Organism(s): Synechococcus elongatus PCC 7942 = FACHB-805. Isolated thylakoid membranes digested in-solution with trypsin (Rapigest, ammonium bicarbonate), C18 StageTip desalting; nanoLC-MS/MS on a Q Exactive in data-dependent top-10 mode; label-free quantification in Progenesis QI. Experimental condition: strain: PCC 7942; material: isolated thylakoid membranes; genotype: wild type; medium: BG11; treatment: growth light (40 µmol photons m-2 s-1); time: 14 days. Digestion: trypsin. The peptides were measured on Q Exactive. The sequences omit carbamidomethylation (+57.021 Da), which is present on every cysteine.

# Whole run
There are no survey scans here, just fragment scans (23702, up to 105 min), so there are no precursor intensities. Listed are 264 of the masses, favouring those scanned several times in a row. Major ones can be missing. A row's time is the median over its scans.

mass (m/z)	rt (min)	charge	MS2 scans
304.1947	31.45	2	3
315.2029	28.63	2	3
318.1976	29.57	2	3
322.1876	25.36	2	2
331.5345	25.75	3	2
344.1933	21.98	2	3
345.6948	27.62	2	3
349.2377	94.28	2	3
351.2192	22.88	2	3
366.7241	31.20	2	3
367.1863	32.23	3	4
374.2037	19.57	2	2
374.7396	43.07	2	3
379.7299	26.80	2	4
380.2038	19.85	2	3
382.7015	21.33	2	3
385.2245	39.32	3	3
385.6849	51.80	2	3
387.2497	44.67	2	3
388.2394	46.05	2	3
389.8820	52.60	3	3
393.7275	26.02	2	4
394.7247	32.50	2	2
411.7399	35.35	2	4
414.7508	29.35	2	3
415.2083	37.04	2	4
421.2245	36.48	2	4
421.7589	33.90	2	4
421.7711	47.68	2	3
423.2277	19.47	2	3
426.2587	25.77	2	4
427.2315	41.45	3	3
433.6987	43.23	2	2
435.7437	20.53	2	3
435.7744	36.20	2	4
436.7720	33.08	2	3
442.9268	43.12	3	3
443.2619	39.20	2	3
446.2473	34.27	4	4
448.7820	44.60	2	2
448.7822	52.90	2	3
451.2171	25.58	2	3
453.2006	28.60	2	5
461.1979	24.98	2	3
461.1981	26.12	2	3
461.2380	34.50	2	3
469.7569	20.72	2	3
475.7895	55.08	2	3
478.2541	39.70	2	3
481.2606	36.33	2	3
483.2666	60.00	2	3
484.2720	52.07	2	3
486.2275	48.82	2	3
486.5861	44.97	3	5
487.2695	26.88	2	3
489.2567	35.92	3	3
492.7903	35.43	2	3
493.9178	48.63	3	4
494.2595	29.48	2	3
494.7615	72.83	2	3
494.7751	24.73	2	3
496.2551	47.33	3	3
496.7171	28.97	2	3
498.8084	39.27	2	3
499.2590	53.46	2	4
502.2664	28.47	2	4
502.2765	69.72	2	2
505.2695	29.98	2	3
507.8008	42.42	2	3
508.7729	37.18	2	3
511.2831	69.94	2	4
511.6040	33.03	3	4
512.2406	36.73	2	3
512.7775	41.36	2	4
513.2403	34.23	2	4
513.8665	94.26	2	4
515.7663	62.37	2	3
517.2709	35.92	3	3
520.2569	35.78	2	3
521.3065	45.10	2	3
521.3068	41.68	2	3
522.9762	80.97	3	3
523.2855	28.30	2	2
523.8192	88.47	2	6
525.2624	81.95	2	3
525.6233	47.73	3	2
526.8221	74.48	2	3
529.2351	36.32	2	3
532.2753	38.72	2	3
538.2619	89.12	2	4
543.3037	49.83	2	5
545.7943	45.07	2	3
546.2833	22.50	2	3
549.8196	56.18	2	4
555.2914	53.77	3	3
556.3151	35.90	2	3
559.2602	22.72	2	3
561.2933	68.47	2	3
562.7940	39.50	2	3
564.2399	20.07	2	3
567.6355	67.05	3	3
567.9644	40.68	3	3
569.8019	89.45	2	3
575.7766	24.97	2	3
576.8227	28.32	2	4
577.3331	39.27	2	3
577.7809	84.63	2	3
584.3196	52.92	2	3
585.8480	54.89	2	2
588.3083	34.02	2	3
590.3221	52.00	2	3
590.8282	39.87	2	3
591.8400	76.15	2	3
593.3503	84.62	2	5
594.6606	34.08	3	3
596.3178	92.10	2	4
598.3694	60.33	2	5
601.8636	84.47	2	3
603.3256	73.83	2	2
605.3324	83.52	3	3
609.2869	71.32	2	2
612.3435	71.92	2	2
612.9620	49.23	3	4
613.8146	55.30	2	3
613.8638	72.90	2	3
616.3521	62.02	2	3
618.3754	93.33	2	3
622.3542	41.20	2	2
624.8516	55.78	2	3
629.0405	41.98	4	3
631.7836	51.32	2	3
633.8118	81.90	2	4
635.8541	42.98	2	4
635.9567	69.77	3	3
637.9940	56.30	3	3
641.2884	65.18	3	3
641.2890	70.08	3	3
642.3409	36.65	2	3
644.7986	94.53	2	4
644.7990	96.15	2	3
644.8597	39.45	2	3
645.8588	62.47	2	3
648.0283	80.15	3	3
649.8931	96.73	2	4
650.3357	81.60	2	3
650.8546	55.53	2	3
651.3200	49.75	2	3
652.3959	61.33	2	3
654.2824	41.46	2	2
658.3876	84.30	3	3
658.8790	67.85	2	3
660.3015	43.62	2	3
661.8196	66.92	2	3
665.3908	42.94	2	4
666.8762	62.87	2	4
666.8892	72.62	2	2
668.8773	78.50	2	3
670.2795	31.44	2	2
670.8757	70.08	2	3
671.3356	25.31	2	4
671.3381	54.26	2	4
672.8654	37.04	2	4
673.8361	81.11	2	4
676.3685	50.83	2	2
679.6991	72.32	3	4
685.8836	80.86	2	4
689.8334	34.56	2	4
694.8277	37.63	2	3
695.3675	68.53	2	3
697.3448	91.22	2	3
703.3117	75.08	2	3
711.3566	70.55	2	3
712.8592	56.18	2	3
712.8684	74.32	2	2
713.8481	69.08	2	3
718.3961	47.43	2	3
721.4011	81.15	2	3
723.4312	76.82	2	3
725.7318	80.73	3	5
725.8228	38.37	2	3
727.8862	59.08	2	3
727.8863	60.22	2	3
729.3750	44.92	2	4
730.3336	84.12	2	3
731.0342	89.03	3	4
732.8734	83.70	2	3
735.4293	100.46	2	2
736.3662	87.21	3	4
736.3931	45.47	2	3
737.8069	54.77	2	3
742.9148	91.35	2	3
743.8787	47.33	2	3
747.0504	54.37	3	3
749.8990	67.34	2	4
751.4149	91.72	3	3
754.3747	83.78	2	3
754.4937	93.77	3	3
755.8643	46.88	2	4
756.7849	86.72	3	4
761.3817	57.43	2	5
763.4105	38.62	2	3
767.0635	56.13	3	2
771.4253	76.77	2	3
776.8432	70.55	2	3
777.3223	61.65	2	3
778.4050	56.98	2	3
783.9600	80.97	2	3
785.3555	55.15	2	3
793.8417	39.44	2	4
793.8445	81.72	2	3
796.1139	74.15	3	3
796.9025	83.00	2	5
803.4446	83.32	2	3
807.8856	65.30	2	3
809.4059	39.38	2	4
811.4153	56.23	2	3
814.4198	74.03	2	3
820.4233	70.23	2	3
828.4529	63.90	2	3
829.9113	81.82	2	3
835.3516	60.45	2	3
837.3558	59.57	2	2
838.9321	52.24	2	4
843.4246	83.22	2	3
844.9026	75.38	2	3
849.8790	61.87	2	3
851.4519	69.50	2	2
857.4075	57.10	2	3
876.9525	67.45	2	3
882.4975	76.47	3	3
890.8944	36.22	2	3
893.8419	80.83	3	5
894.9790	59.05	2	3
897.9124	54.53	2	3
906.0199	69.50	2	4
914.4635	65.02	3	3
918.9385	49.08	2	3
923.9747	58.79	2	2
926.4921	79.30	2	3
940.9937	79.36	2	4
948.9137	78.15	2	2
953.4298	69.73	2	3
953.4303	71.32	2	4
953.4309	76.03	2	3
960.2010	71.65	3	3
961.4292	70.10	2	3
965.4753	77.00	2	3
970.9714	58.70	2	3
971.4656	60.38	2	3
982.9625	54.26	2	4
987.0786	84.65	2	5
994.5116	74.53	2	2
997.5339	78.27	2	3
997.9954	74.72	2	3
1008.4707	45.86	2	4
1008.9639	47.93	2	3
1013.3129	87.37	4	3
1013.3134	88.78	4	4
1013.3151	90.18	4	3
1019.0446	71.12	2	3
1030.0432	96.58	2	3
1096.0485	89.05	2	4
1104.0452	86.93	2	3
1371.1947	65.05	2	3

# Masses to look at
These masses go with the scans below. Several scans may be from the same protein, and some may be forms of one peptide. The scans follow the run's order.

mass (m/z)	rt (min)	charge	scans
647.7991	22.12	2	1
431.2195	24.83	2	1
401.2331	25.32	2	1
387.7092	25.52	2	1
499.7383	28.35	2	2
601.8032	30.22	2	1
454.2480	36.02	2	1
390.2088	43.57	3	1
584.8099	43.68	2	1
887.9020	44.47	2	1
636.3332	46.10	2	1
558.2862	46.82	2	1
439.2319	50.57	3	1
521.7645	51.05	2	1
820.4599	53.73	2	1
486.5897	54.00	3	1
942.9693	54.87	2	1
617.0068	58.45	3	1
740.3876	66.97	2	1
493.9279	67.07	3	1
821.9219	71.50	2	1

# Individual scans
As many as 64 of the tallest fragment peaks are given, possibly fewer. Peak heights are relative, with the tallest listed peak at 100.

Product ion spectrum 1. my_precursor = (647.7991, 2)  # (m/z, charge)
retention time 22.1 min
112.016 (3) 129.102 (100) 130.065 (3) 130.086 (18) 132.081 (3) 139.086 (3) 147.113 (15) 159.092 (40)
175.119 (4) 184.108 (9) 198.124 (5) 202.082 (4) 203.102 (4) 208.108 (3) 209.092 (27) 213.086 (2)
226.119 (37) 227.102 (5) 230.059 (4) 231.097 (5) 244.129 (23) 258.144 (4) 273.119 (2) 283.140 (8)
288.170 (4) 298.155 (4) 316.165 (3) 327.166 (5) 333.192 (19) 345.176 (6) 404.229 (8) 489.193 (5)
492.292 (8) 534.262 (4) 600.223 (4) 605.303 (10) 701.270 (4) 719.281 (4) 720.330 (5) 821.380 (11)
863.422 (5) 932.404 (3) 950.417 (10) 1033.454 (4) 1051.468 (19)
Annotation: [(147.113, "y1 +K"), (333.192, "y2 +W"), (404.229, "y3 +A"), (605.303, "y5 +SN"), (720.330, "y6 +D"), (821.380, "y7 +T"), (950.417, "y8 +E"), (1051.468, "y9 +T"), (244.129, "b2 +DK"), (345.176, "b3 +T"), (129.102, "y1-H2O"), (130.086, "y1-NH3"), (316.165, "y2-NH3"), (932.404, "y8-H2O"), (1033.454, "y9-H2O"), (226.119, "b2-H2O"), (227.102, "b2-NH3"), (327.166, "b3-H2O"), (202.082, "int. SN"), (203.102, "int. TE-CO"), (213.086, "int. TE-H2O"), (231.097, "int. TE"), (273.119, "int. SNA"), (159.092, "Imm-W")]
First choice: DKTETDSNAWK
Confidence: firm

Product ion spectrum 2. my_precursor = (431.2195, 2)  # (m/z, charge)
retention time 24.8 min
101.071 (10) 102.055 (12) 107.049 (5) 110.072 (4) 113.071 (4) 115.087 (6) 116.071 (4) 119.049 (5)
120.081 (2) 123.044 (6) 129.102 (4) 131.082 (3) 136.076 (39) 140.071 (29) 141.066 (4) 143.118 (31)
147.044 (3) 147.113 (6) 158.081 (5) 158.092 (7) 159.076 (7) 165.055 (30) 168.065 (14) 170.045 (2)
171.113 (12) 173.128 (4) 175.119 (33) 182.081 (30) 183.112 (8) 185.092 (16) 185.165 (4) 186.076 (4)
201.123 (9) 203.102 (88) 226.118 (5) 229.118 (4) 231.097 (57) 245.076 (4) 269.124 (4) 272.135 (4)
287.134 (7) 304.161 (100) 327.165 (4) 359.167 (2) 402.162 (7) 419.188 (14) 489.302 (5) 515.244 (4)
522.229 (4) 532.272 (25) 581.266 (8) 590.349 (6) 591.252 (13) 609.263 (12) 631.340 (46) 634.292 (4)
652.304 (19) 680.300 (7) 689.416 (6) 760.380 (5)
Annotation: [(175.119, "y1 +R"), (304.161, "y2 +E"), (419.188, "y3 +D"), (532.272, "y4 +L"), (631.340, "y5 +V"), (760.380, "y6 +E"), (231.097, "b2 +TE"), (158.092, "y1-NH3"), (287.134, "y2-NH3"), (402.162, "y3-NH3"), (515.244, "y4-NH3"), (203.102, "a2"), (201.123, "int. EV-CO"), (229.118, "int. EV"), (245.076, "int. DE"), (102.055, "Imm-E")]
First choice: TEVLDER
Confidence: firm

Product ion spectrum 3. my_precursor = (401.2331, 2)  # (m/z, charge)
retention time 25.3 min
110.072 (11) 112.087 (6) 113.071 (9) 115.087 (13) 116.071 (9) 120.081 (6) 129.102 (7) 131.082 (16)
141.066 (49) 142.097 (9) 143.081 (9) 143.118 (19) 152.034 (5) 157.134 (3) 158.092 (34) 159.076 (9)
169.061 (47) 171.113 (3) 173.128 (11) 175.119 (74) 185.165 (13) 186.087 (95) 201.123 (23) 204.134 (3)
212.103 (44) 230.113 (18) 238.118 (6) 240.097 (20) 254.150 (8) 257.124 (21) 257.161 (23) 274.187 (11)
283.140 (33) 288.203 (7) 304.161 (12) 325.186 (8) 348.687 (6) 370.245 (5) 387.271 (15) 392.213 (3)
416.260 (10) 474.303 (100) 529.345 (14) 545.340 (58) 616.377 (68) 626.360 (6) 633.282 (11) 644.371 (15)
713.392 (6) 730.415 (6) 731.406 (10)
Annotation: [(175.119, "y1 +R"), (274.187, "y2 +V"), (387.271, "y3 +L"), (474.303, "y4 +S"), (545.340, "y5 +A"), (616.377, "y6 +A"), (730.415, "y7 +N"), (186.087, "b2 +AN"), (257.124, "b3 +A"), (257.161, "y2-NH3"), (370.245, "y3-NH3"), (713.392, "y7-NH3"), (169.061, "b2-NH3"), (240.097, "b3-NH3"), (158.092, "a2"), (115.087, "int. AA-CO"), (131.082, "int. AS-CO"), (141.066, "int. AS-H2O"), (143.081, "int. AA"), (159.076, "int. AS"), (173.128, "int. SL-CO"), (201.123, "int. SL"), (212.103, "int. AAS-H2O"), (230.113, "int. AAS"), (112.087, "Imm-R-NH3")]
First choice: ANAASLVR
Confidence: firm

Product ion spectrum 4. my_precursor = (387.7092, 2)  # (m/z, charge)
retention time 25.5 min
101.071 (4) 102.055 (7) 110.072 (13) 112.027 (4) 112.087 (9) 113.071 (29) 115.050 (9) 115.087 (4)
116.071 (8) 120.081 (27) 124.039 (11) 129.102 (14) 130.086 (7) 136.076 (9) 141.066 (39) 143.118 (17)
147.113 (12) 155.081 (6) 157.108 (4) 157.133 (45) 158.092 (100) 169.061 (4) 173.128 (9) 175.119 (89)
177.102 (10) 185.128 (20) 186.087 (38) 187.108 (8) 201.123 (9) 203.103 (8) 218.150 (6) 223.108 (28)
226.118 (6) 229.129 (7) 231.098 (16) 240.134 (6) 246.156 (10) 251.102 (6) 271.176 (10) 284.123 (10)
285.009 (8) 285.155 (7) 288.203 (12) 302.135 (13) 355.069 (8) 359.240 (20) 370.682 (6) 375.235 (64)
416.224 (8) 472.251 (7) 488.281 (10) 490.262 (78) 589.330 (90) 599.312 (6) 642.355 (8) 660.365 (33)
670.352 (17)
Annotation: [(175.119, "y1 +R"), (288.203, "y2 +L"), (375.235, "y3 +S"), (490.262, "y4 +D"), (589.330, "y5 +V"), (660.365, "y6 +A"), (186.087, "b2 +NA"), (285.155, "b3 +V"), (157.108, "y1-H2O"), (271.176, "y2-NH3"), (472.251, "y4-H2O"), (642.355, "y6-H2O"), (169.061, "b2-NH3"), (158.092, "a2"), (173.128, "int. SL-CO"), (201.123, "int. SL"), (284.123, "int. VDS-H2O"), (302.135, "int. VDS"), (112.087, "Imm-R-NH3")]
First choice: NAVDSLR
Confidence: firm

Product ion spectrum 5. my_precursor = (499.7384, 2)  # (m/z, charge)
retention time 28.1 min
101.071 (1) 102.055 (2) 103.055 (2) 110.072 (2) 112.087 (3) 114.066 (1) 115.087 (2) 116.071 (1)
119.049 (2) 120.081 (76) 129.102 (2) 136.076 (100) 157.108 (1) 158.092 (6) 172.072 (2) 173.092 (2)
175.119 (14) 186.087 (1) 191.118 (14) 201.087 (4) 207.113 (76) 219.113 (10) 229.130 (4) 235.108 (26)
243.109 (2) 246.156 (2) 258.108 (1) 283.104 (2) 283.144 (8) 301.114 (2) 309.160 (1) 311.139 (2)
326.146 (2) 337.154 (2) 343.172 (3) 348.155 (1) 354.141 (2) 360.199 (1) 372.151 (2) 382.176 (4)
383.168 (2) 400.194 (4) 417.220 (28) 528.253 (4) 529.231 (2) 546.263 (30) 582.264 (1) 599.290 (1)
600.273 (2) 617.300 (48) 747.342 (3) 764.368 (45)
Annotation: [(175.119, "y1 +R"), (246.156, "y2 +A"), (360.199, "y3 +N"), (417.220, "y4 +G"), (546.263, "y5 +E"), (617.300, "y6 +A"), (764.368, "y7 +F"), (235.108, "b2 +AY"), (382.176, "b3 +F"), (157.108, "y1-H2O"), (158.092, "y1-NH3"), (229.130, "y2-NH3"), (343.172, "y3-NH3"), (400.194, "y4-NH3"), (528.253, "y5-H2O"), (529.231, "y5-NH3"), (599.290, "y6-H2O"), (600.273, "y6-NH3"), (747.342, "y7-NH3"), (207.113, "a2"), (172.072, "int. GN"), (173.092, "int. AE-CO"), (186.087, "int. NA"), (191.118, "int. FA-CO"), (201.087, "int. AE"), (219.113, "int. FA"), (243.109, "int. GNA"), (258.108, "int. AEG"), (283.104, "int. EGN-H2O"), (283.144, "int. YF-CO"), (301.114, "int. EGN"), (311.139, "int. YF"), (348.155, "int. FAE"), (372.151, "int. AEGN"), (102.055, "Imm-E"), (112.087, "Imm-R-NH3"), (120.081, "Imm-F"), (136.076, "Imm-Y")]
First choice: AYFAEGNAR
Confidence: firm

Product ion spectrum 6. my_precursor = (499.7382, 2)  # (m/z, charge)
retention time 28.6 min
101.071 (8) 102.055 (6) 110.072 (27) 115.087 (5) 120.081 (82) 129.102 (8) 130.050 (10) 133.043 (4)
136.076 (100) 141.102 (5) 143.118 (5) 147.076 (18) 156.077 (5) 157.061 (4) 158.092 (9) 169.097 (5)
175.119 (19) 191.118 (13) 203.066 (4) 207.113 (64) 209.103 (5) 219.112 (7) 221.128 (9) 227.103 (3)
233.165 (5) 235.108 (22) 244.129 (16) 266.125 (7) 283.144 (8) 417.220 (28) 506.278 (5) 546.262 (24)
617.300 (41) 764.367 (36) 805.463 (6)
The same precursor as scan 5 and at about the same time. Recurring here: that scan's b2, y1, y4, y5, y6 and y7.
Annotation: [(175.119, "y1 +R"), (417.220, "y4 +GNA"), (546.262, "y5 +E"), (617.300, "y6 +A"), (764.367, "y7 +F"), (235.108, "b2 +AY"), (158.092, "y1-NH3"), (207.113, "a2"), (191.118, "int. FA-CO"), (219.112, "int. FA"), (102.055, "Imm-E"), (120.081, "Imm-F"), (136.076, "Imm-Y")]
First choice: AYFAEGNAR
Confidence: firm

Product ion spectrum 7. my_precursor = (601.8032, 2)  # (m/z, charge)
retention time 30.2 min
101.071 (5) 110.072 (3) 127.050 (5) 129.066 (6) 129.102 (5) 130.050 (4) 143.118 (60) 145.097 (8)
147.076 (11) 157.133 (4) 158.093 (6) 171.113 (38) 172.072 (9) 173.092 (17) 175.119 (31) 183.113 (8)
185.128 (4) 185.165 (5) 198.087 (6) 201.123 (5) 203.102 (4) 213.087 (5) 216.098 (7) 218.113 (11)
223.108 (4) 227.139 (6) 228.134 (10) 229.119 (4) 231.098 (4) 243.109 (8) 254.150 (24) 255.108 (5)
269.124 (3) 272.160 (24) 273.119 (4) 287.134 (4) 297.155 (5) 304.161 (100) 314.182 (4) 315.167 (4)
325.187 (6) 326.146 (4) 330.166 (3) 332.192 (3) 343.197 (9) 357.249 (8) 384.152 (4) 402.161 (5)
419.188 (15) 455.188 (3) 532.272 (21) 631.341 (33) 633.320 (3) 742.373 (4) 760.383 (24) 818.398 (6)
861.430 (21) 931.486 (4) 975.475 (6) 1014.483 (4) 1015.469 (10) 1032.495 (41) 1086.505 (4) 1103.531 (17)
Compared with scan 2, this peptide measures about 341.17 Da heavier. Recurring here: that scan's y1, y2, y3, y4, y5 and y6.
Annotation: [(175.119, "y1 +R"), (304.161, "y2 +E"), (419.188, "y3 +D"), (532.272, "y4 +L"), (631.341, "y5 +V"), (760.383, "y6 +E"), (861.430, "y7 +T"), (975.475, "y8 +N"), (1032.495, "y9 +G"), (1103.531, "y10 +A"), (171.113, "b2 +VA"), (228.134, "b3 +G"), (158.093, "y1-NH3"), (287.134, "y2-NH3"), (402.161, "y3-NH3"), (742.373, "y6-H2O"), (1014.483, "y9-H2O"), (1015.469, "y9-NH3"), (1086.505, "y10-NH3"), (143.118, "a2"), (101.071, "int. AG-CO"), (129.066, "int. AG"), (172.072, "int. GN"), (198.087, "int. NT-H2O"), (201.123, "int. EV-CO"), (203.102, "int. TE-CO"), (213.087, "int. TE-H2O"), (216.098, "int. NT"), (229.119, "int. EV"), (231.098, "int. TE"), (243.109, "int. AGN"), (255.108, "int. GNT-H2O"), (273.119, "int. GNT"), (330.166, "int. TEV")]
First choice: VAGNTEVLDER
Confidence: firm

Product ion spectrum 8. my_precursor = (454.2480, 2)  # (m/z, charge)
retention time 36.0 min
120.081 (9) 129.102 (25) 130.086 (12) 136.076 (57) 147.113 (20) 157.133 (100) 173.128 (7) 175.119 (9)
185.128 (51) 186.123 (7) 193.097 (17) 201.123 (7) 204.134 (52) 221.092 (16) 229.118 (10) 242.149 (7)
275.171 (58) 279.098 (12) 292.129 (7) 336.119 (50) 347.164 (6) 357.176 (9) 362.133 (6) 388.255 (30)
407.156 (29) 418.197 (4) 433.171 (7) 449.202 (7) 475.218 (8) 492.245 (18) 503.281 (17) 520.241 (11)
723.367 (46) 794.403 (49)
Annotation: [(147.113, "y1 +K"), (204.134, "y2 +G"), (275.171, "y3 +A"), (388.255, "y4 +L"), (503.281, "y5 +D"), (723.367, "y7 +GY"), (794.403, "y8 +A"), (185.128, "b2 +IA"), (242.149, "b3 +G"), (520.241, "b5 +YD"), (129.102, "y1-H2O"), (130.086, "y1-NH3"), (186.123, "y2-H2O"), (157.133, "a2"), (492.245, "a5"), (193.097, "int. GY-CO"), (201.123, "int. DL-CO"), (221.092, "int. GY"), (229.118, "int. DL"), (279.098, "int. YD"), (292.129, "int. AGY"), (336.119, "int. GYD"), (357.176, "int. DLAG"), (407.156, "int. AGYD"), (449.202, "int. GYDL"), (136.076, "Imm-Y")]
First choice: IAGYDLAGK
Confidence: firm

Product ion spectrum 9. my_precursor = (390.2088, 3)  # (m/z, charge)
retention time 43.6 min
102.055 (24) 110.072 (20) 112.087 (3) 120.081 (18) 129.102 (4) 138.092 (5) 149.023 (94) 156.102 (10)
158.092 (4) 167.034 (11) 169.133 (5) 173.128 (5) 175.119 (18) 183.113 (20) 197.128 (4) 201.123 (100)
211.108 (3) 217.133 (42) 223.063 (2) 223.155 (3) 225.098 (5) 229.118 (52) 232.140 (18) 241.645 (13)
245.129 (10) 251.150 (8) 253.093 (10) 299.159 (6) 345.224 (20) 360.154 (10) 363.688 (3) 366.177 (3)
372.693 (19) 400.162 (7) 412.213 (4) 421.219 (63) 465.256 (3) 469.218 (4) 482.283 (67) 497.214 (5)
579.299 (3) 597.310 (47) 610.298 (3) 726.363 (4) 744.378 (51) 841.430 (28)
Annotation: [(175.119, "y1 +R"), (232.140, "y2 +G"), (345.224, "y3 +L"), (482.283, "y4 +H"), (241.645, "y4^2"), (597.310, "y5 +D"), (299.159, "y5^2"), (744.378, "y6 +F"), (372.693, "y6^2"), (841.430, "y7 +P"), (421.219, "y7^2"), (229.118, "b2 +VE"), (158.092, "y1-NH3"), (465.256, "y4-NH3"), (579.299, "y5-H2O"), (726.363, "y6-H2O"), (363.688, "y6-H2O^2"), (412.213, "y7-H2O^2"), (211.108, "b2-H2O"), (201.123, "a2"), (169.133, "int. VP-CO"), (197.128, "int. VP"), (217.133, "int. PF-CO"), (223.155, "int. HL-CO"), (225.098, "int. DH-CO"), (245.129, "int. PF"), (251.150, "int. HL"), (253.093, "int. DH"), (360.154, "int. PFD"), (366.177, "int. DHL"), (400.162, "int. FDH"), (497.214, "int. PFDH"), (610.298, "int. PFDHL"), (102.055, "Imm-E"), (110.072, "Imm-H"), (112.087, "Imm-R-NH3"), (120.081, "Imm-F")]
First choice: VEVPFDHLGR
Confidence: firm

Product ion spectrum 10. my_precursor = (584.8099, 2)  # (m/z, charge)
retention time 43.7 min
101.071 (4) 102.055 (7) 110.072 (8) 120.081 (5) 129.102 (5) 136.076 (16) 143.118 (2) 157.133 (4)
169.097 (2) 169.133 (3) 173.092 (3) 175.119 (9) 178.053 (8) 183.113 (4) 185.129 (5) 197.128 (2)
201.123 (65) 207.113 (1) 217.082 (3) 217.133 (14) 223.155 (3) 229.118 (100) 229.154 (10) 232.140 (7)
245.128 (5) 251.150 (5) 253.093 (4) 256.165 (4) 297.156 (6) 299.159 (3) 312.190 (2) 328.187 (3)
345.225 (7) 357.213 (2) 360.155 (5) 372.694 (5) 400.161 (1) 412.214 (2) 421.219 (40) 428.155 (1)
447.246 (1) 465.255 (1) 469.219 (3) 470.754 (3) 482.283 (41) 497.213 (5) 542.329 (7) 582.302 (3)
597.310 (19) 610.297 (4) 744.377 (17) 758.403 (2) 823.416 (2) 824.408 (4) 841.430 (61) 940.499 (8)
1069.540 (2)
Same neutral mass as scan 9, in a different charge state and at about the same time. The peaks in common include scan 9's y3, y4, y5, y5^2, y6, y6^2, y7 and y7^2.
Annotation: [(175.119, "y1 +R"), (232.140, "y2 +G"), (345.225, "y3 +L"), (482.283, "y4 +H"), (597.310, "y5 +D"), (299.159, "y5^2"), (744.377, "y6 +F"), (372.694, "y6^2"), (841.430, "y7 +P"), (421.219, "y7^2"), (940.499, "y8 +V"), (470.754, "y8^2"), (1069.540, "y9 +E"), (229.118, "b2 +VE"), (328.187, "b3 +V"), (465.255, "y4-NH3"), (823.416, "y7-H2O"), (412.214, "y7-H2O^2"), (201.123, "a2"), (169.133, "int. VP-CO"), (197.128, "int. VP"), (217.133, "int. PF-CO"), (223.155, "int. HL-CO"), (245.128, "int. PF"), (251.150, "int. HL"), (253.093, "int. DH"), (360.155, "int. PFD"), (400.161, "int. FDH"), (497.213, "int. PFDH"), (610.297, "int. PFDHL"), (102.055, "Imm-E"), (110.072, "Imm-H"), (120.081, "Imm-F")]
First choice: VEVPFDHLGR
Confidence: firm

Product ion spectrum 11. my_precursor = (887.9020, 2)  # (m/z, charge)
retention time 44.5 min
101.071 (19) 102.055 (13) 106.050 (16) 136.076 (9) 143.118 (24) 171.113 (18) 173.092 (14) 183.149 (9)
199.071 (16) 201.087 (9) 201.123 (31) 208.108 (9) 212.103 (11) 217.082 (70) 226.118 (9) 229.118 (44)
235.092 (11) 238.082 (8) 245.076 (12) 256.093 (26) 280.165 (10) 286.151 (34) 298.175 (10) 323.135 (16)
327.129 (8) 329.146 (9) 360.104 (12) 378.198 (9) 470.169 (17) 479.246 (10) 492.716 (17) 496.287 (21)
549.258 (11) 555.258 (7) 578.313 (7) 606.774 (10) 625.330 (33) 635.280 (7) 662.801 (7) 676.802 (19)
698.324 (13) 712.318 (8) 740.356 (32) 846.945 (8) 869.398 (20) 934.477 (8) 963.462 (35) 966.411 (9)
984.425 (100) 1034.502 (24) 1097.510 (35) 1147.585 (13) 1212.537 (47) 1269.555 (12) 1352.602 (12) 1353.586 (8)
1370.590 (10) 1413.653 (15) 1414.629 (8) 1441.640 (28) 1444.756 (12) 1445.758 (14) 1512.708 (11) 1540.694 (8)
Annotation: [(106.050, "y1 +S"), (235.092, "y2 +E"), (286.151, "b2 +RE"), (496.287, "b4 +PL"), (625.330, "b5 +E"), (740.356, "b6 +D"), (869.398, "b7 +E"), (984.425, "b8 +D"), (492.716, "b8^2"), (1097.510, "b9 +L"), (549.258, "b9^2"), (1212.537, "b10 +D"), (606.774, "b10^2"), (1269.555, "b11 +G"), (635.280, "b11^2"), (1441.640, "b13 +TA"), (217.082, "y2-H2O"), (966.411, "b8-H2O"), (1352.602, "b12-H2O"), (1353.586, "b12-NH3"), (676.802, "b12-H2O^2"), (712.318, "b13-H2O^2"), (1413.653, "a13"), (143.118, "int. AV-CO"), (171.113, "int. AV"), (173.092, "int. TA"), (201.123, "int. DL-CO"), (229.118, "int. DL"), (245.076, "int. ED"), (360.104, "int. DED"), (102.055, "Imm-E")]
First choice: REPLEDEDLDGTAVES
Confidence: firm

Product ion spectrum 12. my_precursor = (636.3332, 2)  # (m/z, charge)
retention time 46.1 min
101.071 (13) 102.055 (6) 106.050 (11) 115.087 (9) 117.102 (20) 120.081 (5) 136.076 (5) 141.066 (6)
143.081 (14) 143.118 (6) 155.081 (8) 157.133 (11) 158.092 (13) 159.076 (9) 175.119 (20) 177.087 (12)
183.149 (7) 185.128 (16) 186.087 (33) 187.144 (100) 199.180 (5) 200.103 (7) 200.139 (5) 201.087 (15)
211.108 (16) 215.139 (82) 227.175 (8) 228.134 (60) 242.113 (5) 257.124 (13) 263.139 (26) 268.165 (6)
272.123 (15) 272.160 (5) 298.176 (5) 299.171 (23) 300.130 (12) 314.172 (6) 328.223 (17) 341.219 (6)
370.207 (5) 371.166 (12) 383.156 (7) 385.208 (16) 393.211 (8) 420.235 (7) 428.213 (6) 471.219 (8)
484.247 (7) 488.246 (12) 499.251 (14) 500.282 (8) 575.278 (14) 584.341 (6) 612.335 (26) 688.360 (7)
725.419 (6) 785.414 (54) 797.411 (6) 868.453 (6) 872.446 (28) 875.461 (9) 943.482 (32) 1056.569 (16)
Annotation: [(106.050, "y1 +S"), (177.087, "y2 +A"), (228.134, "b2 +VQ"), (299.171, "b3 +A"), (370.207, "b4 +A"), (499.251, "b5 +E"), (612.335, "b6 +I"), (725.419, "b7 +I"), (159.076, "y2-H2O"), (211.108, "b2-NH3"), (200.139, "a2"), (584.341, "a6"), (101.071, "Imm-Q"), (102.055, "Imm-E")]
First choice: VQAAEIINANAAS
Confidence: firm

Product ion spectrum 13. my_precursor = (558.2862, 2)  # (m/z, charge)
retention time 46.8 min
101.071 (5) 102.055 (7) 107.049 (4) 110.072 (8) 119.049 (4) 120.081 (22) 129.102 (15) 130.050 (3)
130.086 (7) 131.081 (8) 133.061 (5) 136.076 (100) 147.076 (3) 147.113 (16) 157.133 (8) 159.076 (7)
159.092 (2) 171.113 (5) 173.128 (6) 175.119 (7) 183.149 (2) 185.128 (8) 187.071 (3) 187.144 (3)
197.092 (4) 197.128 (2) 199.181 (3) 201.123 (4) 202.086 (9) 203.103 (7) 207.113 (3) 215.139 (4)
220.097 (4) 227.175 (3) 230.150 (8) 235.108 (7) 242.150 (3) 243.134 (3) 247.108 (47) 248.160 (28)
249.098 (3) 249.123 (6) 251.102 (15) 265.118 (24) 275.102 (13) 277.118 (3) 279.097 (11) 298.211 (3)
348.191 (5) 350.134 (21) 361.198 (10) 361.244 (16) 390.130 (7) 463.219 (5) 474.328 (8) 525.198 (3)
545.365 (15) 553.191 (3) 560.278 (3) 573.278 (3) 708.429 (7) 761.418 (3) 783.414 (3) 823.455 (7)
Annotation: [(147.113, "y1 +K"), (248.160, "y2 +T"), (361.244, "y3 +L"), (474.328, "y4 +L"), (545.365, "y5 +A"), (708.429, "y6 +Y"), (823.455, "y7 +D"), (129.102, "y1-H2O"), (130.086, "y1-NH3"), (230.150, "y2-H2O"), (275.102, "b2-H2O"), (390.130, "b3-H2O"), (553.191, "b4-H2O"), (102.055, "a1"), (265.118, "a2"), (157.133, "int. AL-CO"), (185.128, "int. AL"), (187.144, "int. LT-CO"), (197.128, "int. LT-H2O"), (199.181, "int. LL-CO"), (207.113, "int. YA-CO"), (215.139, "int. LT"), (227.175, "int. LL"), (235.108, "int. YA"), (251.102, "int. YD-CO"), (279.097, "int. YD"), (298.211, "int. ALL"), (348.191, "int. YAL"), (350.134, "int. DYA"), (463.219, "int. DYAL"), (136.076, "Imm-Y")]
First choice: EYDYALLTK
Confidence: firm

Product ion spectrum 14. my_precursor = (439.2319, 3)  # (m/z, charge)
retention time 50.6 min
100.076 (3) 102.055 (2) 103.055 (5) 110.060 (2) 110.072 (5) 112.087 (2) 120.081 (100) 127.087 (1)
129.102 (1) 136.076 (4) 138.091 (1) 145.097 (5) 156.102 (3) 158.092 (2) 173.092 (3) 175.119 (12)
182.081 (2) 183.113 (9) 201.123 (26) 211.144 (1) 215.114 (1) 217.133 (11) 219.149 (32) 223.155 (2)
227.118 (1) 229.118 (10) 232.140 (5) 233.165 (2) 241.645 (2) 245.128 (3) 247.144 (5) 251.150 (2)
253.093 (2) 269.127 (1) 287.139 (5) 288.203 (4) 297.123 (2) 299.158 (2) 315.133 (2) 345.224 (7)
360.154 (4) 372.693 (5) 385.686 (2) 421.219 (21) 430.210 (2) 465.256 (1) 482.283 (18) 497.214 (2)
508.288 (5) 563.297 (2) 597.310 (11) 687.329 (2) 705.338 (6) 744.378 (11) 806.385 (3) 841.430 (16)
Compared with scan 10, this peptide measures about 147.07 Da heavier. Recurring here: that scan's y3, y4, y5, y5^2, y6, y6^2, y7 and y7^2.
Annotation: [(175.119, "y1 +R"), (232.140, "y2 +G"), (345.224, "y3 +L"), (482.283, "y4 +H"), (241.645, "y4^2"), (597.310, "y5 +D"), (299.158, "y5^2"), (744.378, "y6 +F"), (372.693, "y6^2"), (841.430, "y7 +P"), (421.219, "y7^2"), (247.144, "b2 +FV"), (158.092, "y1-NH3"), (215.114, "y2-NH3"), (465.256, "y4-NH3"), (219.149, "a2"), (201.123, "int. VE-CO"), (217.133, "int. PF-CO"), (223.155, "int. HL-CO"), (229.118, "int. VE"), (245.128, "int. PF"), (251.150, "int. HL"), (253.093, "int. DH"), (360.154, "int. PFD"), (497.214, "int. PFDH"), (102.055, "Imm-E"), (110.072, "Imm-H"), (112.087, "Imm-R-NH3"), (120.081, "Imm-F")]
First choice: FVEVPFDHLGR
Confidence: firm

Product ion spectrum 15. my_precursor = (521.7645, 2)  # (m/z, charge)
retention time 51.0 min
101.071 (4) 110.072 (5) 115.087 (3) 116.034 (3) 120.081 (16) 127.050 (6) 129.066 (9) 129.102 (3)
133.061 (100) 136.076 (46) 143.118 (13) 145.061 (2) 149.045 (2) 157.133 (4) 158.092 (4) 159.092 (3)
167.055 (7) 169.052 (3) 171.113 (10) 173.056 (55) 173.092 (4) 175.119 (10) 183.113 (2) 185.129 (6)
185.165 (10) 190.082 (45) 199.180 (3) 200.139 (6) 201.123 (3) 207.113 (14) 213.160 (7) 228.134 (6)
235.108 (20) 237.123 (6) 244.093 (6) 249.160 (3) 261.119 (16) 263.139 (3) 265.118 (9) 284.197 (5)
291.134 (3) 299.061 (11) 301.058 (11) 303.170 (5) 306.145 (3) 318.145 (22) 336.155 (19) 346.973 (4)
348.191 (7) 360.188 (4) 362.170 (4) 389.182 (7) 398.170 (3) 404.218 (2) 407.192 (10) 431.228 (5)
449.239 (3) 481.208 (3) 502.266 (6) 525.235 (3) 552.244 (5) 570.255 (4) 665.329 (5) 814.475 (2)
Annotation: [(133.061, "y1 +N"), (190.082, "y2 +G"), (261.119, "y3 +A"), (360.188, "y4 +V"), (235.108, "b2 +YA"), (336.155, "b3 +T"), (570.255, "b5 +YA"), (116.034, "y1-NH3"), (173.056, "y2-NH3"), (244.093, "y3-NH3"), (318.145, "b3-H2O"), (481.208, "b4-H2O"), (552.244, "b5-H2O"), (665.329, "b6-H2O"), (207.113, "a2"), (101.071, "int. AG-CO"), (129.066, "int. AG"), (143.118, "int. VA-CO"), (157.133, "int. AL-CO"), (171.113, "int. VA"), (173.092, "int. AT"), (185.129, "int. AL"), (185.165, "int. LV-CO"), (213.160, "int. LV"), (228.134, "int. VAG"), (237.123, "int. TY-CO"), (265.118, "int. TY"), (284.197, "int. ALV"), (348.191, "int. YAL"), (407.192, "int. ATYA"), (449.239, "int. TYAL"), (136.076, "Imm-Y")]
First choice: YATYALVAGN
Confidence: firm

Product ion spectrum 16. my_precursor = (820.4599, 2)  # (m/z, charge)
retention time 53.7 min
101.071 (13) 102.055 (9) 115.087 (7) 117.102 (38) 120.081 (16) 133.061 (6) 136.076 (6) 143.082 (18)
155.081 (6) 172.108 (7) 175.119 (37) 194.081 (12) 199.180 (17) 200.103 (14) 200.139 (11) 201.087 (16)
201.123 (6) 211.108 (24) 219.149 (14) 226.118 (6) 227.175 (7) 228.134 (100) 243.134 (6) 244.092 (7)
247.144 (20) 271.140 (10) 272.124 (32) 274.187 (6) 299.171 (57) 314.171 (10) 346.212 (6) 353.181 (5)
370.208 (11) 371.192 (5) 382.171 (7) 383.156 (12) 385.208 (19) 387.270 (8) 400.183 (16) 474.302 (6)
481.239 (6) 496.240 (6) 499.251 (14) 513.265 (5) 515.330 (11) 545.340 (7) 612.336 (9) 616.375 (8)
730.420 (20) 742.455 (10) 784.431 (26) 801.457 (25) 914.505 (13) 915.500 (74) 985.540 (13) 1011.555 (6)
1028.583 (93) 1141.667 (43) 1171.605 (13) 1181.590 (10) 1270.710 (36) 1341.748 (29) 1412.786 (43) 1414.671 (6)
Relative to scan 12, the neutral mass is about 368.25 Da heavier. Shared peaks include scan 12's b2, b3, b4, b5 and b6. Moved by the same mass: that scan's y1 to 474.302 (y4 here), y2 to 545.340 (y5 here).
Annotation: [(175.119, "y1 +R"), (274.187, "y2 +V"), (387.270, "y3 +L"), (474.302, "y4 +S"), (545.340, "y5 +A"), (616.375, "y6 +A"), (730.420, "y7 +N"), (801.457, "y8 +A"), (915.500, "y9 +N"), (1028.583, "y10 +I"), (1141.667, "y11 +I"), (1270.710, "y12 +E"), (1341.748, "y13 +A"), (1412.786, "y14 +A"), (228.134, "b2 +VQ"), (299.171, "b3 +A"), (370.208, "b4 +A"), (499.251, "b5 +E"), (612.336, "b6 +I"), (784.431, "y8-NH3"), (1011.555, "y10-NH3"), (211.108, "b2-NH3"), (353.181, "b4-NH3"), (481.239, "b5-H2O"), (200.139, "a2"), (115.087, "int. AA-CO"), (143.082, "int. AA"), (172.108, "int. QA-CO"), (199.180, "int. II-CO"), (200.103, "int. QA"), (201.087, "int. AE"), (201.123, "int. SL"), (227.175, "int. II"), (243.134, "int. EI"), (271.140, "int. QAA"), (272.124, "int. AAE"), (314.171, "int. AEI"), (385.208, "int. AAEI"), (400.183, "int. QAAE"), (101.071, "Imm-Q"), (102.055, "Imm-E")]
First choice: VQAAEIINANAASLVR
Confidence: firm

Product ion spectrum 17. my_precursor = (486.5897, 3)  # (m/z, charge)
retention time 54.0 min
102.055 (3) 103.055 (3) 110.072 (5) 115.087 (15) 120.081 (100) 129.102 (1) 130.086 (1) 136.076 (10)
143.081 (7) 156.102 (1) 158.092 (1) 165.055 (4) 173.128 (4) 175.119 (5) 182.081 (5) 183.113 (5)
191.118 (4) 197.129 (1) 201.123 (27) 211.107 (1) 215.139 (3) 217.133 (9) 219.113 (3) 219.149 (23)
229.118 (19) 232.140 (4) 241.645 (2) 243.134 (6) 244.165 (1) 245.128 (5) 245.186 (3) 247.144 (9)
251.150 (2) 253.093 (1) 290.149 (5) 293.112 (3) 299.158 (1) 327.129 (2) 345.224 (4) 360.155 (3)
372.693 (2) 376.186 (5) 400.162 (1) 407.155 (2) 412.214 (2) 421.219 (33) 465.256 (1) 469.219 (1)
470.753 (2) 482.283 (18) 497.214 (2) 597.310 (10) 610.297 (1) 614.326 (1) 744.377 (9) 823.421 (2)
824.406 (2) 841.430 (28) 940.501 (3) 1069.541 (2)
Against scan 14, this peptide measures about 142.07 Da heavier. Recurring here: that scan's y4, y4^2, y5, y5^2, y6, y6^2, y7 and y7^2.
Annotation: [(175.119, "y1 +R"), (232.140, "y2 +G"), (345.224, "y3 +L"), (482.283, "y4 +H"), (241.645, "y4^2"), (597.310, "y5 +D"), (299.158, "y5^2"), (744.377, "y6 +F"), (372.693, "y6^2"), (841.430, "y7 +P"), (421.219, "y7^2"), (940.501, "y8 +V"), (470.753, "y8^2"), (1069.541, "y9 +E"), (143.081, "b2 +AA"), (290.149, "b3 +F"), (158.092, "y1-NH3"), (465.256, "y4-NH3"), (823.421, "y7-H2O"), (824.406, "y7-NH3"), (412.214, "y7-H2O^2"), (115.087, "a2"), (191.118, "int. AF-CO"), (197.129, "int. VP"), (201.123, "int. VE-CO"), (211.107, "int. VE-H2O"), (217.133, "int. PF-CO"), (219.113, "int. AF"), (219.149, "int. FV-CO"), (229.118, "int. VE"), (245.128, "int. PF"), (247.144, "int. FV"), (251.150, "int. HL"), (253.093, "int. DH"), (360.155, "int. PFD"), (376.186, "int. FVE"), (400.162, "int. FDH"), (497.214, "int. PFDH"), (610.297, "int. PFDHL"), (102.055, "Imm-E"), (110.072, "Imm-H"), (120.081, "Imm-F")]
First choice: AAFVEVPFDHLGR
Confidence: firm

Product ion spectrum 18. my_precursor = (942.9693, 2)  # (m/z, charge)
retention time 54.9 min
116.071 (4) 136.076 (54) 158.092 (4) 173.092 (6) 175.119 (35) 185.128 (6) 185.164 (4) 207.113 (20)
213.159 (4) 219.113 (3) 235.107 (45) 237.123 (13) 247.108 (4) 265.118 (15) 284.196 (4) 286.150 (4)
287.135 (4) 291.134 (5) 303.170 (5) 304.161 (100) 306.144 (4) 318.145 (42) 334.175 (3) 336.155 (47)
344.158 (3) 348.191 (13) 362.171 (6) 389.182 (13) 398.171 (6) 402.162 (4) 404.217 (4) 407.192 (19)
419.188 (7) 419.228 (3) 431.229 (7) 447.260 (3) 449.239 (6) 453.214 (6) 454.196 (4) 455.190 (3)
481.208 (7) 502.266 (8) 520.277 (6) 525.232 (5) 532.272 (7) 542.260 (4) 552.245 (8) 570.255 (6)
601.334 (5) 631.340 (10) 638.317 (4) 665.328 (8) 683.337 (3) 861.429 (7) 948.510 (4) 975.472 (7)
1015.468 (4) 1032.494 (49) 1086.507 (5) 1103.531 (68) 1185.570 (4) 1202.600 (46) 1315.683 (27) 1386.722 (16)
Compared with scan 7, the neutral mass is about 682.33 Da heavier. Shared peaks include scan 7's y2, y3, y4, y5, y7, y8, y9 and y10.
Annotation: [(175.119, "y1 +R"), (304.161, "y2 +E"), (419.188, "y3 +D"), (532.272, "y4 +L"), (631.340, "y5 +V"), (861.429, "y7 +TE"), (975.472, "y8 +N"), (1032.494, "y9 +G"), (1103.531, "y10 +A"), (1202.600, "y11 +V"), (1315.683, "y12 +L"), (1386.722, "y13 +A"), (235.107, "b2 +YA"), (336.155, "b3 +T"), (570.255, "b5 +YA"), (683.337, "b6 +L"), (158.092, "y1-NH3"), (286.150, "y2-H2O"), (287.135, "y2-NH3"), (402.162, "y3-NH3"), (1015.468, "y9-NH3"), (1086.507, "y10-NH3"), (1185.570, "y11-NH3"), (318.145, "b3-H2O"), (481.208, "b4-H2O"), (552.245, "b5-H2O"), (665.328, "b6-H2O"), (207.113, "a2"), (542.260, "a5"), (173.092, "int. AT"), (185.128, "int. AL"), (185.164, "int. LV-CO"), (213.159, "int. LV"), (237.123, "int. TY-CO"), (247.108, "int. TY-H2O"), (265.118, "int. TY"), (284.196, "int. ALV"), (344.158, "int. AGNT"), (348.191, "int. YAL"), (407.192, "int. ATYA"), (447.260, "int. YALV"), (449.239, "int. TYAL"), (136.076, "Imm-Y")]
First choice: YATYALVAGNTEVLDER
Confidence: firm

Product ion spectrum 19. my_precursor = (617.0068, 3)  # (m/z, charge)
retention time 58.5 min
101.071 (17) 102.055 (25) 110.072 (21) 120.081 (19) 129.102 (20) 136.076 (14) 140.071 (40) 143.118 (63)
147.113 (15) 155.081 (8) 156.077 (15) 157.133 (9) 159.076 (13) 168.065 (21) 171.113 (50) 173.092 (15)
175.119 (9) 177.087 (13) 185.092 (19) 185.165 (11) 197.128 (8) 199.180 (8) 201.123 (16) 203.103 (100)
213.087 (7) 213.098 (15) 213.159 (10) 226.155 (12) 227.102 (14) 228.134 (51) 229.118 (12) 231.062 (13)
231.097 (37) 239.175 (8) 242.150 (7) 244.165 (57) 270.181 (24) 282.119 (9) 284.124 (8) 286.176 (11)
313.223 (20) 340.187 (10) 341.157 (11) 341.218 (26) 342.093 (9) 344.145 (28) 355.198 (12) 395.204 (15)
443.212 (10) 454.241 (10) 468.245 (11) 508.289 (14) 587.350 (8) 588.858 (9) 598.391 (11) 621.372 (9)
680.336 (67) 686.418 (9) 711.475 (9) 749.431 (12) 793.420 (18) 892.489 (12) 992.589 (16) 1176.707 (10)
Annotation: no assignments
First choice: no peptide assigned

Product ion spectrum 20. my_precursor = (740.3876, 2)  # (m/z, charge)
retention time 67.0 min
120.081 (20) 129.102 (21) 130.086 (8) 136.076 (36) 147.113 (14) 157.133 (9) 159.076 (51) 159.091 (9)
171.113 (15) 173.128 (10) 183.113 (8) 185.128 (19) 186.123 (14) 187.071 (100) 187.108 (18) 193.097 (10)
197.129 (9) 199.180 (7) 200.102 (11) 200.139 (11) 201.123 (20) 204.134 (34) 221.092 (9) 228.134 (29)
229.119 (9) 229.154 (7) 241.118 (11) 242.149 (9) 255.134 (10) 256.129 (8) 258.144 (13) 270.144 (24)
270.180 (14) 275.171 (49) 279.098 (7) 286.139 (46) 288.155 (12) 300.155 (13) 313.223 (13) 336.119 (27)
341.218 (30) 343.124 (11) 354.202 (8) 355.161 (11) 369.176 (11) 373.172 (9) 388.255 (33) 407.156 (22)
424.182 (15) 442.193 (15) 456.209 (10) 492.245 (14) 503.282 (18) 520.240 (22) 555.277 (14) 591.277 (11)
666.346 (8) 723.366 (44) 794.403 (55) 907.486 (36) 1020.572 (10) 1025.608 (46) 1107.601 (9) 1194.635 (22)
Against scan 8, this peptide measures about 572.28 Da heavier. The peaks in common include scan 8's y1, y2, y3, y4, y5, y7 and y8.
Annotation: [(147.113, "y1 +K"), (204.134, "y2 +G"), (275.171, "y3 +A"), (388.255, "y4 +L"), (503.282, "y5 +D"), (666.346, "y6 +Y"), (723.366, "y7 +G"), (794.403, "y8 +A"), (907.486, "y9 +I"), (1020.572, "y10 +L"), (1107.601, "y11 +S"), (1194.635, "y12 +S"), (187.071, "b2 +DA"), (286.139, "b3 +V"), (373.172, "b4 +S"), (129.102, "y1-H2O"), (130.086, "y1-NH3"), (186.123, "y2-H2O"), (187.108, "y2-NH3"), (355.161, "b4-H2O"), (442.193, "b5-H2O"), (555.277, "b6-H2O"), (159.076, "a2"), (258.144, "a3"), (157.133, "int. IA-CO"), (171.113, "int. AV"), (173.128, "int. SL-CO"), (183.113, "int. SL-H2O"), (185.128, "int. IA"), (193.097, "int. GY-CO"), (201.123, "int. SL"), (221.092, "int. GY"), (229.119, "int. DL"), (242.149, "int. IAG"), (270.144, "int. SSL-H2O"), (279.098, "int. YD"), (288.155, "int. SSL"), (300.155, "int. DLA"), (336.119, "int. GYD"), (407.156, "int. AGYD"), (136.076, "Imm-Y")]
First choice: DAVSSLIAGYDLAGK
Confidence: firm

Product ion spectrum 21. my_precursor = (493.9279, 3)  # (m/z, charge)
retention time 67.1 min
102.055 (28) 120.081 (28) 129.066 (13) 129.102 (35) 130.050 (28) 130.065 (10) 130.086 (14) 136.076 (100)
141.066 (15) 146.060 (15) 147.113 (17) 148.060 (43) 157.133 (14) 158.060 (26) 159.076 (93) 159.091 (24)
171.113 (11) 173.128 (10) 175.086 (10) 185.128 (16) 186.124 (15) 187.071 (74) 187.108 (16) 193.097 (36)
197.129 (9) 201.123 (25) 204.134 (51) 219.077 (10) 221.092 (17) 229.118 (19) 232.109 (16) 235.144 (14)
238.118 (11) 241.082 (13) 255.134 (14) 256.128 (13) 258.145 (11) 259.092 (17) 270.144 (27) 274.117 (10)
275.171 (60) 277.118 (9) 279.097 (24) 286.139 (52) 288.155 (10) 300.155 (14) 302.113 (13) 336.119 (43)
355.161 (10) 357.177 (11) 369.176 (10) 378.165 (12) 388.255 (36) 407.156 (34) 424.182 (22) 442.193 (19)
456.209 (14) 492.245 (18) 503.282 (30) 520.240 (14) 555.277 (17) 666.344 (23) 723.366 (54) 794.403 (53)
Same neutral mass as scan 20, at another charge and at about the same time. The peaks in common include that scan's y1, y2, y3, y4, y5, y6, y7 and y8.
Annotation: [(147.113, "y1 +K"), (204.134, "y2 +G"), (275.171, "y3 +A"), (388.255, "y4 +L"), (503.282, "y5 +D"), (666.344, "y6 +Y"), (723.366, "y7 +G"), (794.403, "y8 +A"), (187.071, "b2 +DA"), (286.139, "b3 +V"), (129.102, "y1-H2O"), (130.086, "y1-NH3"), (186.124, "y2-H2O"), (187.108, "y2-NH3"), (355.161, "b4-H2O"), (442.193, "b5-H2O"), (555.277, "b6-H2O"), (159.076, "a2"), (258.145, "a3"), (129.066, "int. AG"), (157.133, "int. IA-CO"), (171.113, "int. AV"), (173.128, "int. SL-CO"), (185.128, "int. IA"), (193.097, "int. GY-CO"), (201.123, "int. SL"), (221.092, "int. GY"), (229.118, "int. DL"), (270.144, "int. SSL-H2O"), (279.097, "int. YD"), (288.155, "int. SSL"), (300.155, "int. DLA"), (336.119, "int. GYD"), (357.177, "int. DLAG"), (407.156, "int. AGYD"), (136.076, "Imm-Y")]
First choice: DAVSSLIAGYDLAGK
Confidence: firm

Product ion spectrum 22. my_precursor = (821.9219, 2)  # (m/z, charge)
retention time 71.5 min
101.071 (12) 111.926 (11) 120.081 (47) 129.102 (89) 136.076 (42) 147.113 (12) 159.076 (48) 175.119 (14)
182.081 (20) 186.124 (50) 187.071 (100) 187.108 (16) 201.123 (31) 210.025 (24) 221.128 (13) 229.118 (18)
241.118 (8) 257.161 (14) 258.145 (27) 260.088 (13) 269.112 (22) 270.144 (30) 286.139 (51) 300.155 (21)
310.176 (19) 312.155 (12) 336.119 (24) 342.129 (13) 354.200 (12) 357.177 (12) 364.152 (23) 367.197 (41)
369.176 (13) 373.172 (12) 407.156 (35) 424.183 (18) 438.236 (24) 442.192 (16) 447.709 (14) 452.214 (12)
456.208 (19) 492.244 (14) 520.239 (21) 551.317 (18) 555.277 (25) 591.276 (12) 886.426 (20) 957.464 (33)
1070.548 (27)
Against scan 21, the neutral mass is about 163.07 Da heavier. The peaks in common include scan 21's b2 and b3. Shifted by that mass: that scan's y1 to 310.176 (y2 here), y2 to 367.197 (y3 here), y3 to 438.236 (y4 here), y4 to 551.317 (y5 here), y7 to 886.426 (y8 here).
Annotation: [(182.081, "y1 +Y"), (310.176, "y2 +K"), (367.197, "y3 +G"), (438.236, "y4 +A"), (551.317, "y5 +L"), (886.426, "y8 +GYD"), (957.464, "y9 +A"), (1070.548, "y10 +I"), (187.071, "b2 +DA"), (286.139, "b3 +V"), (373.172, "b4 +S"), (442.192, "b5-H2O"), (555.277, "b6-H2O"), (159.076, "a2"), (258.145, "a3"), (186.124, "int. GK"), (187.108, "int. VS"), (201.123, "int. SL"), (229.118, "int. DL"), (257.161, "int. AGK"), (300.155, "int. DLA"), (336.119, "int. GYD"), (357.177, "int. DLAG"), (407.156, "int. AGYD"), (136.076, "Imm-Y")]
First choice: DAVSSLIAGYDLAGKY
Confidence: firm

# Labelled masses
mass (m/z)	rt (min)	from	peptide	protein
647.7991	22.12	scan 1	DKTETDSNAWK	DUF4062 domain-containing protein (Q31PW6)
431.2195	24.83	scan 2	TEVLDER	apcF
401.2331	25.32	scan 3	ANAASLVR	apcF
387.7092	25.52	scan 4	NAVDSLR	apcF
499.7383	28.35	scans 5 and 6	AYFAEGNAR	apcF
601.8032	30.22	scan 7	VAGNTEVLDER	apcF
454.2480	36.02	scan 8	IAGYDLAGK	apcF
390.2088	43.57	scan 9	VEVPFDHLGR	apcF
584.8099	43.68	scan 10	VEVPFDHLGR	apcF
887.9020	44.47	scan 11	REPLEDEDLDGTAVES	DUF4062 domain-containing protein (Q31PW6)
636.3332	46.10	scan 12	VQAAEIINANAAS	apcF
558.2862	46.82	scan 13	EYDYALLTK	DUF4062 domain-containing protein (Q31PW6)
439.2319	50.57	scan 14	FVEVPFDHLGR	apcF
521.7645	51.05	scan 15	YATYALVAGN	apcF
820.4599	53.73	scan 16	VQAAEIINANAASLVR	apcF
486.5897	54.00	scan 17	AAFVEVPFDHLGR	apcF
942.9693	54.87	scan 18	YATYALVAGNTEVLDER	apcF
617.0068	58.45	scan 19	no label	-
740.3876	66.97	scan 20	DAVSSLIAGYDLAGK	apcF
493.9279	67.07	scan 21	DAVSSLIAGYDLAGK	apcF
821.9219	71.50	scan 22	DAVSSLIAGYDLAGKY	apcF

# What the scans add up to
- Scans 1, 11 and 13: 3 peptides of DUF4062 domain-containing protein (Synpcc7942_0873, Q31PW6). These scans cover residues 83-91, 108-118 and 347-362 of its 362 residues.
- Scans 2, 3, 4, 5, 6, 7, 8, 9, 10, 12, 14, 15, 16, 17, 18, 20, 21 and 22: 15 peptides of Allophycocyanin, beta subunit (apcF, O50209). These scans cover residues 3-18, 22-53, 92-108 and 150-162 of its 169 residues.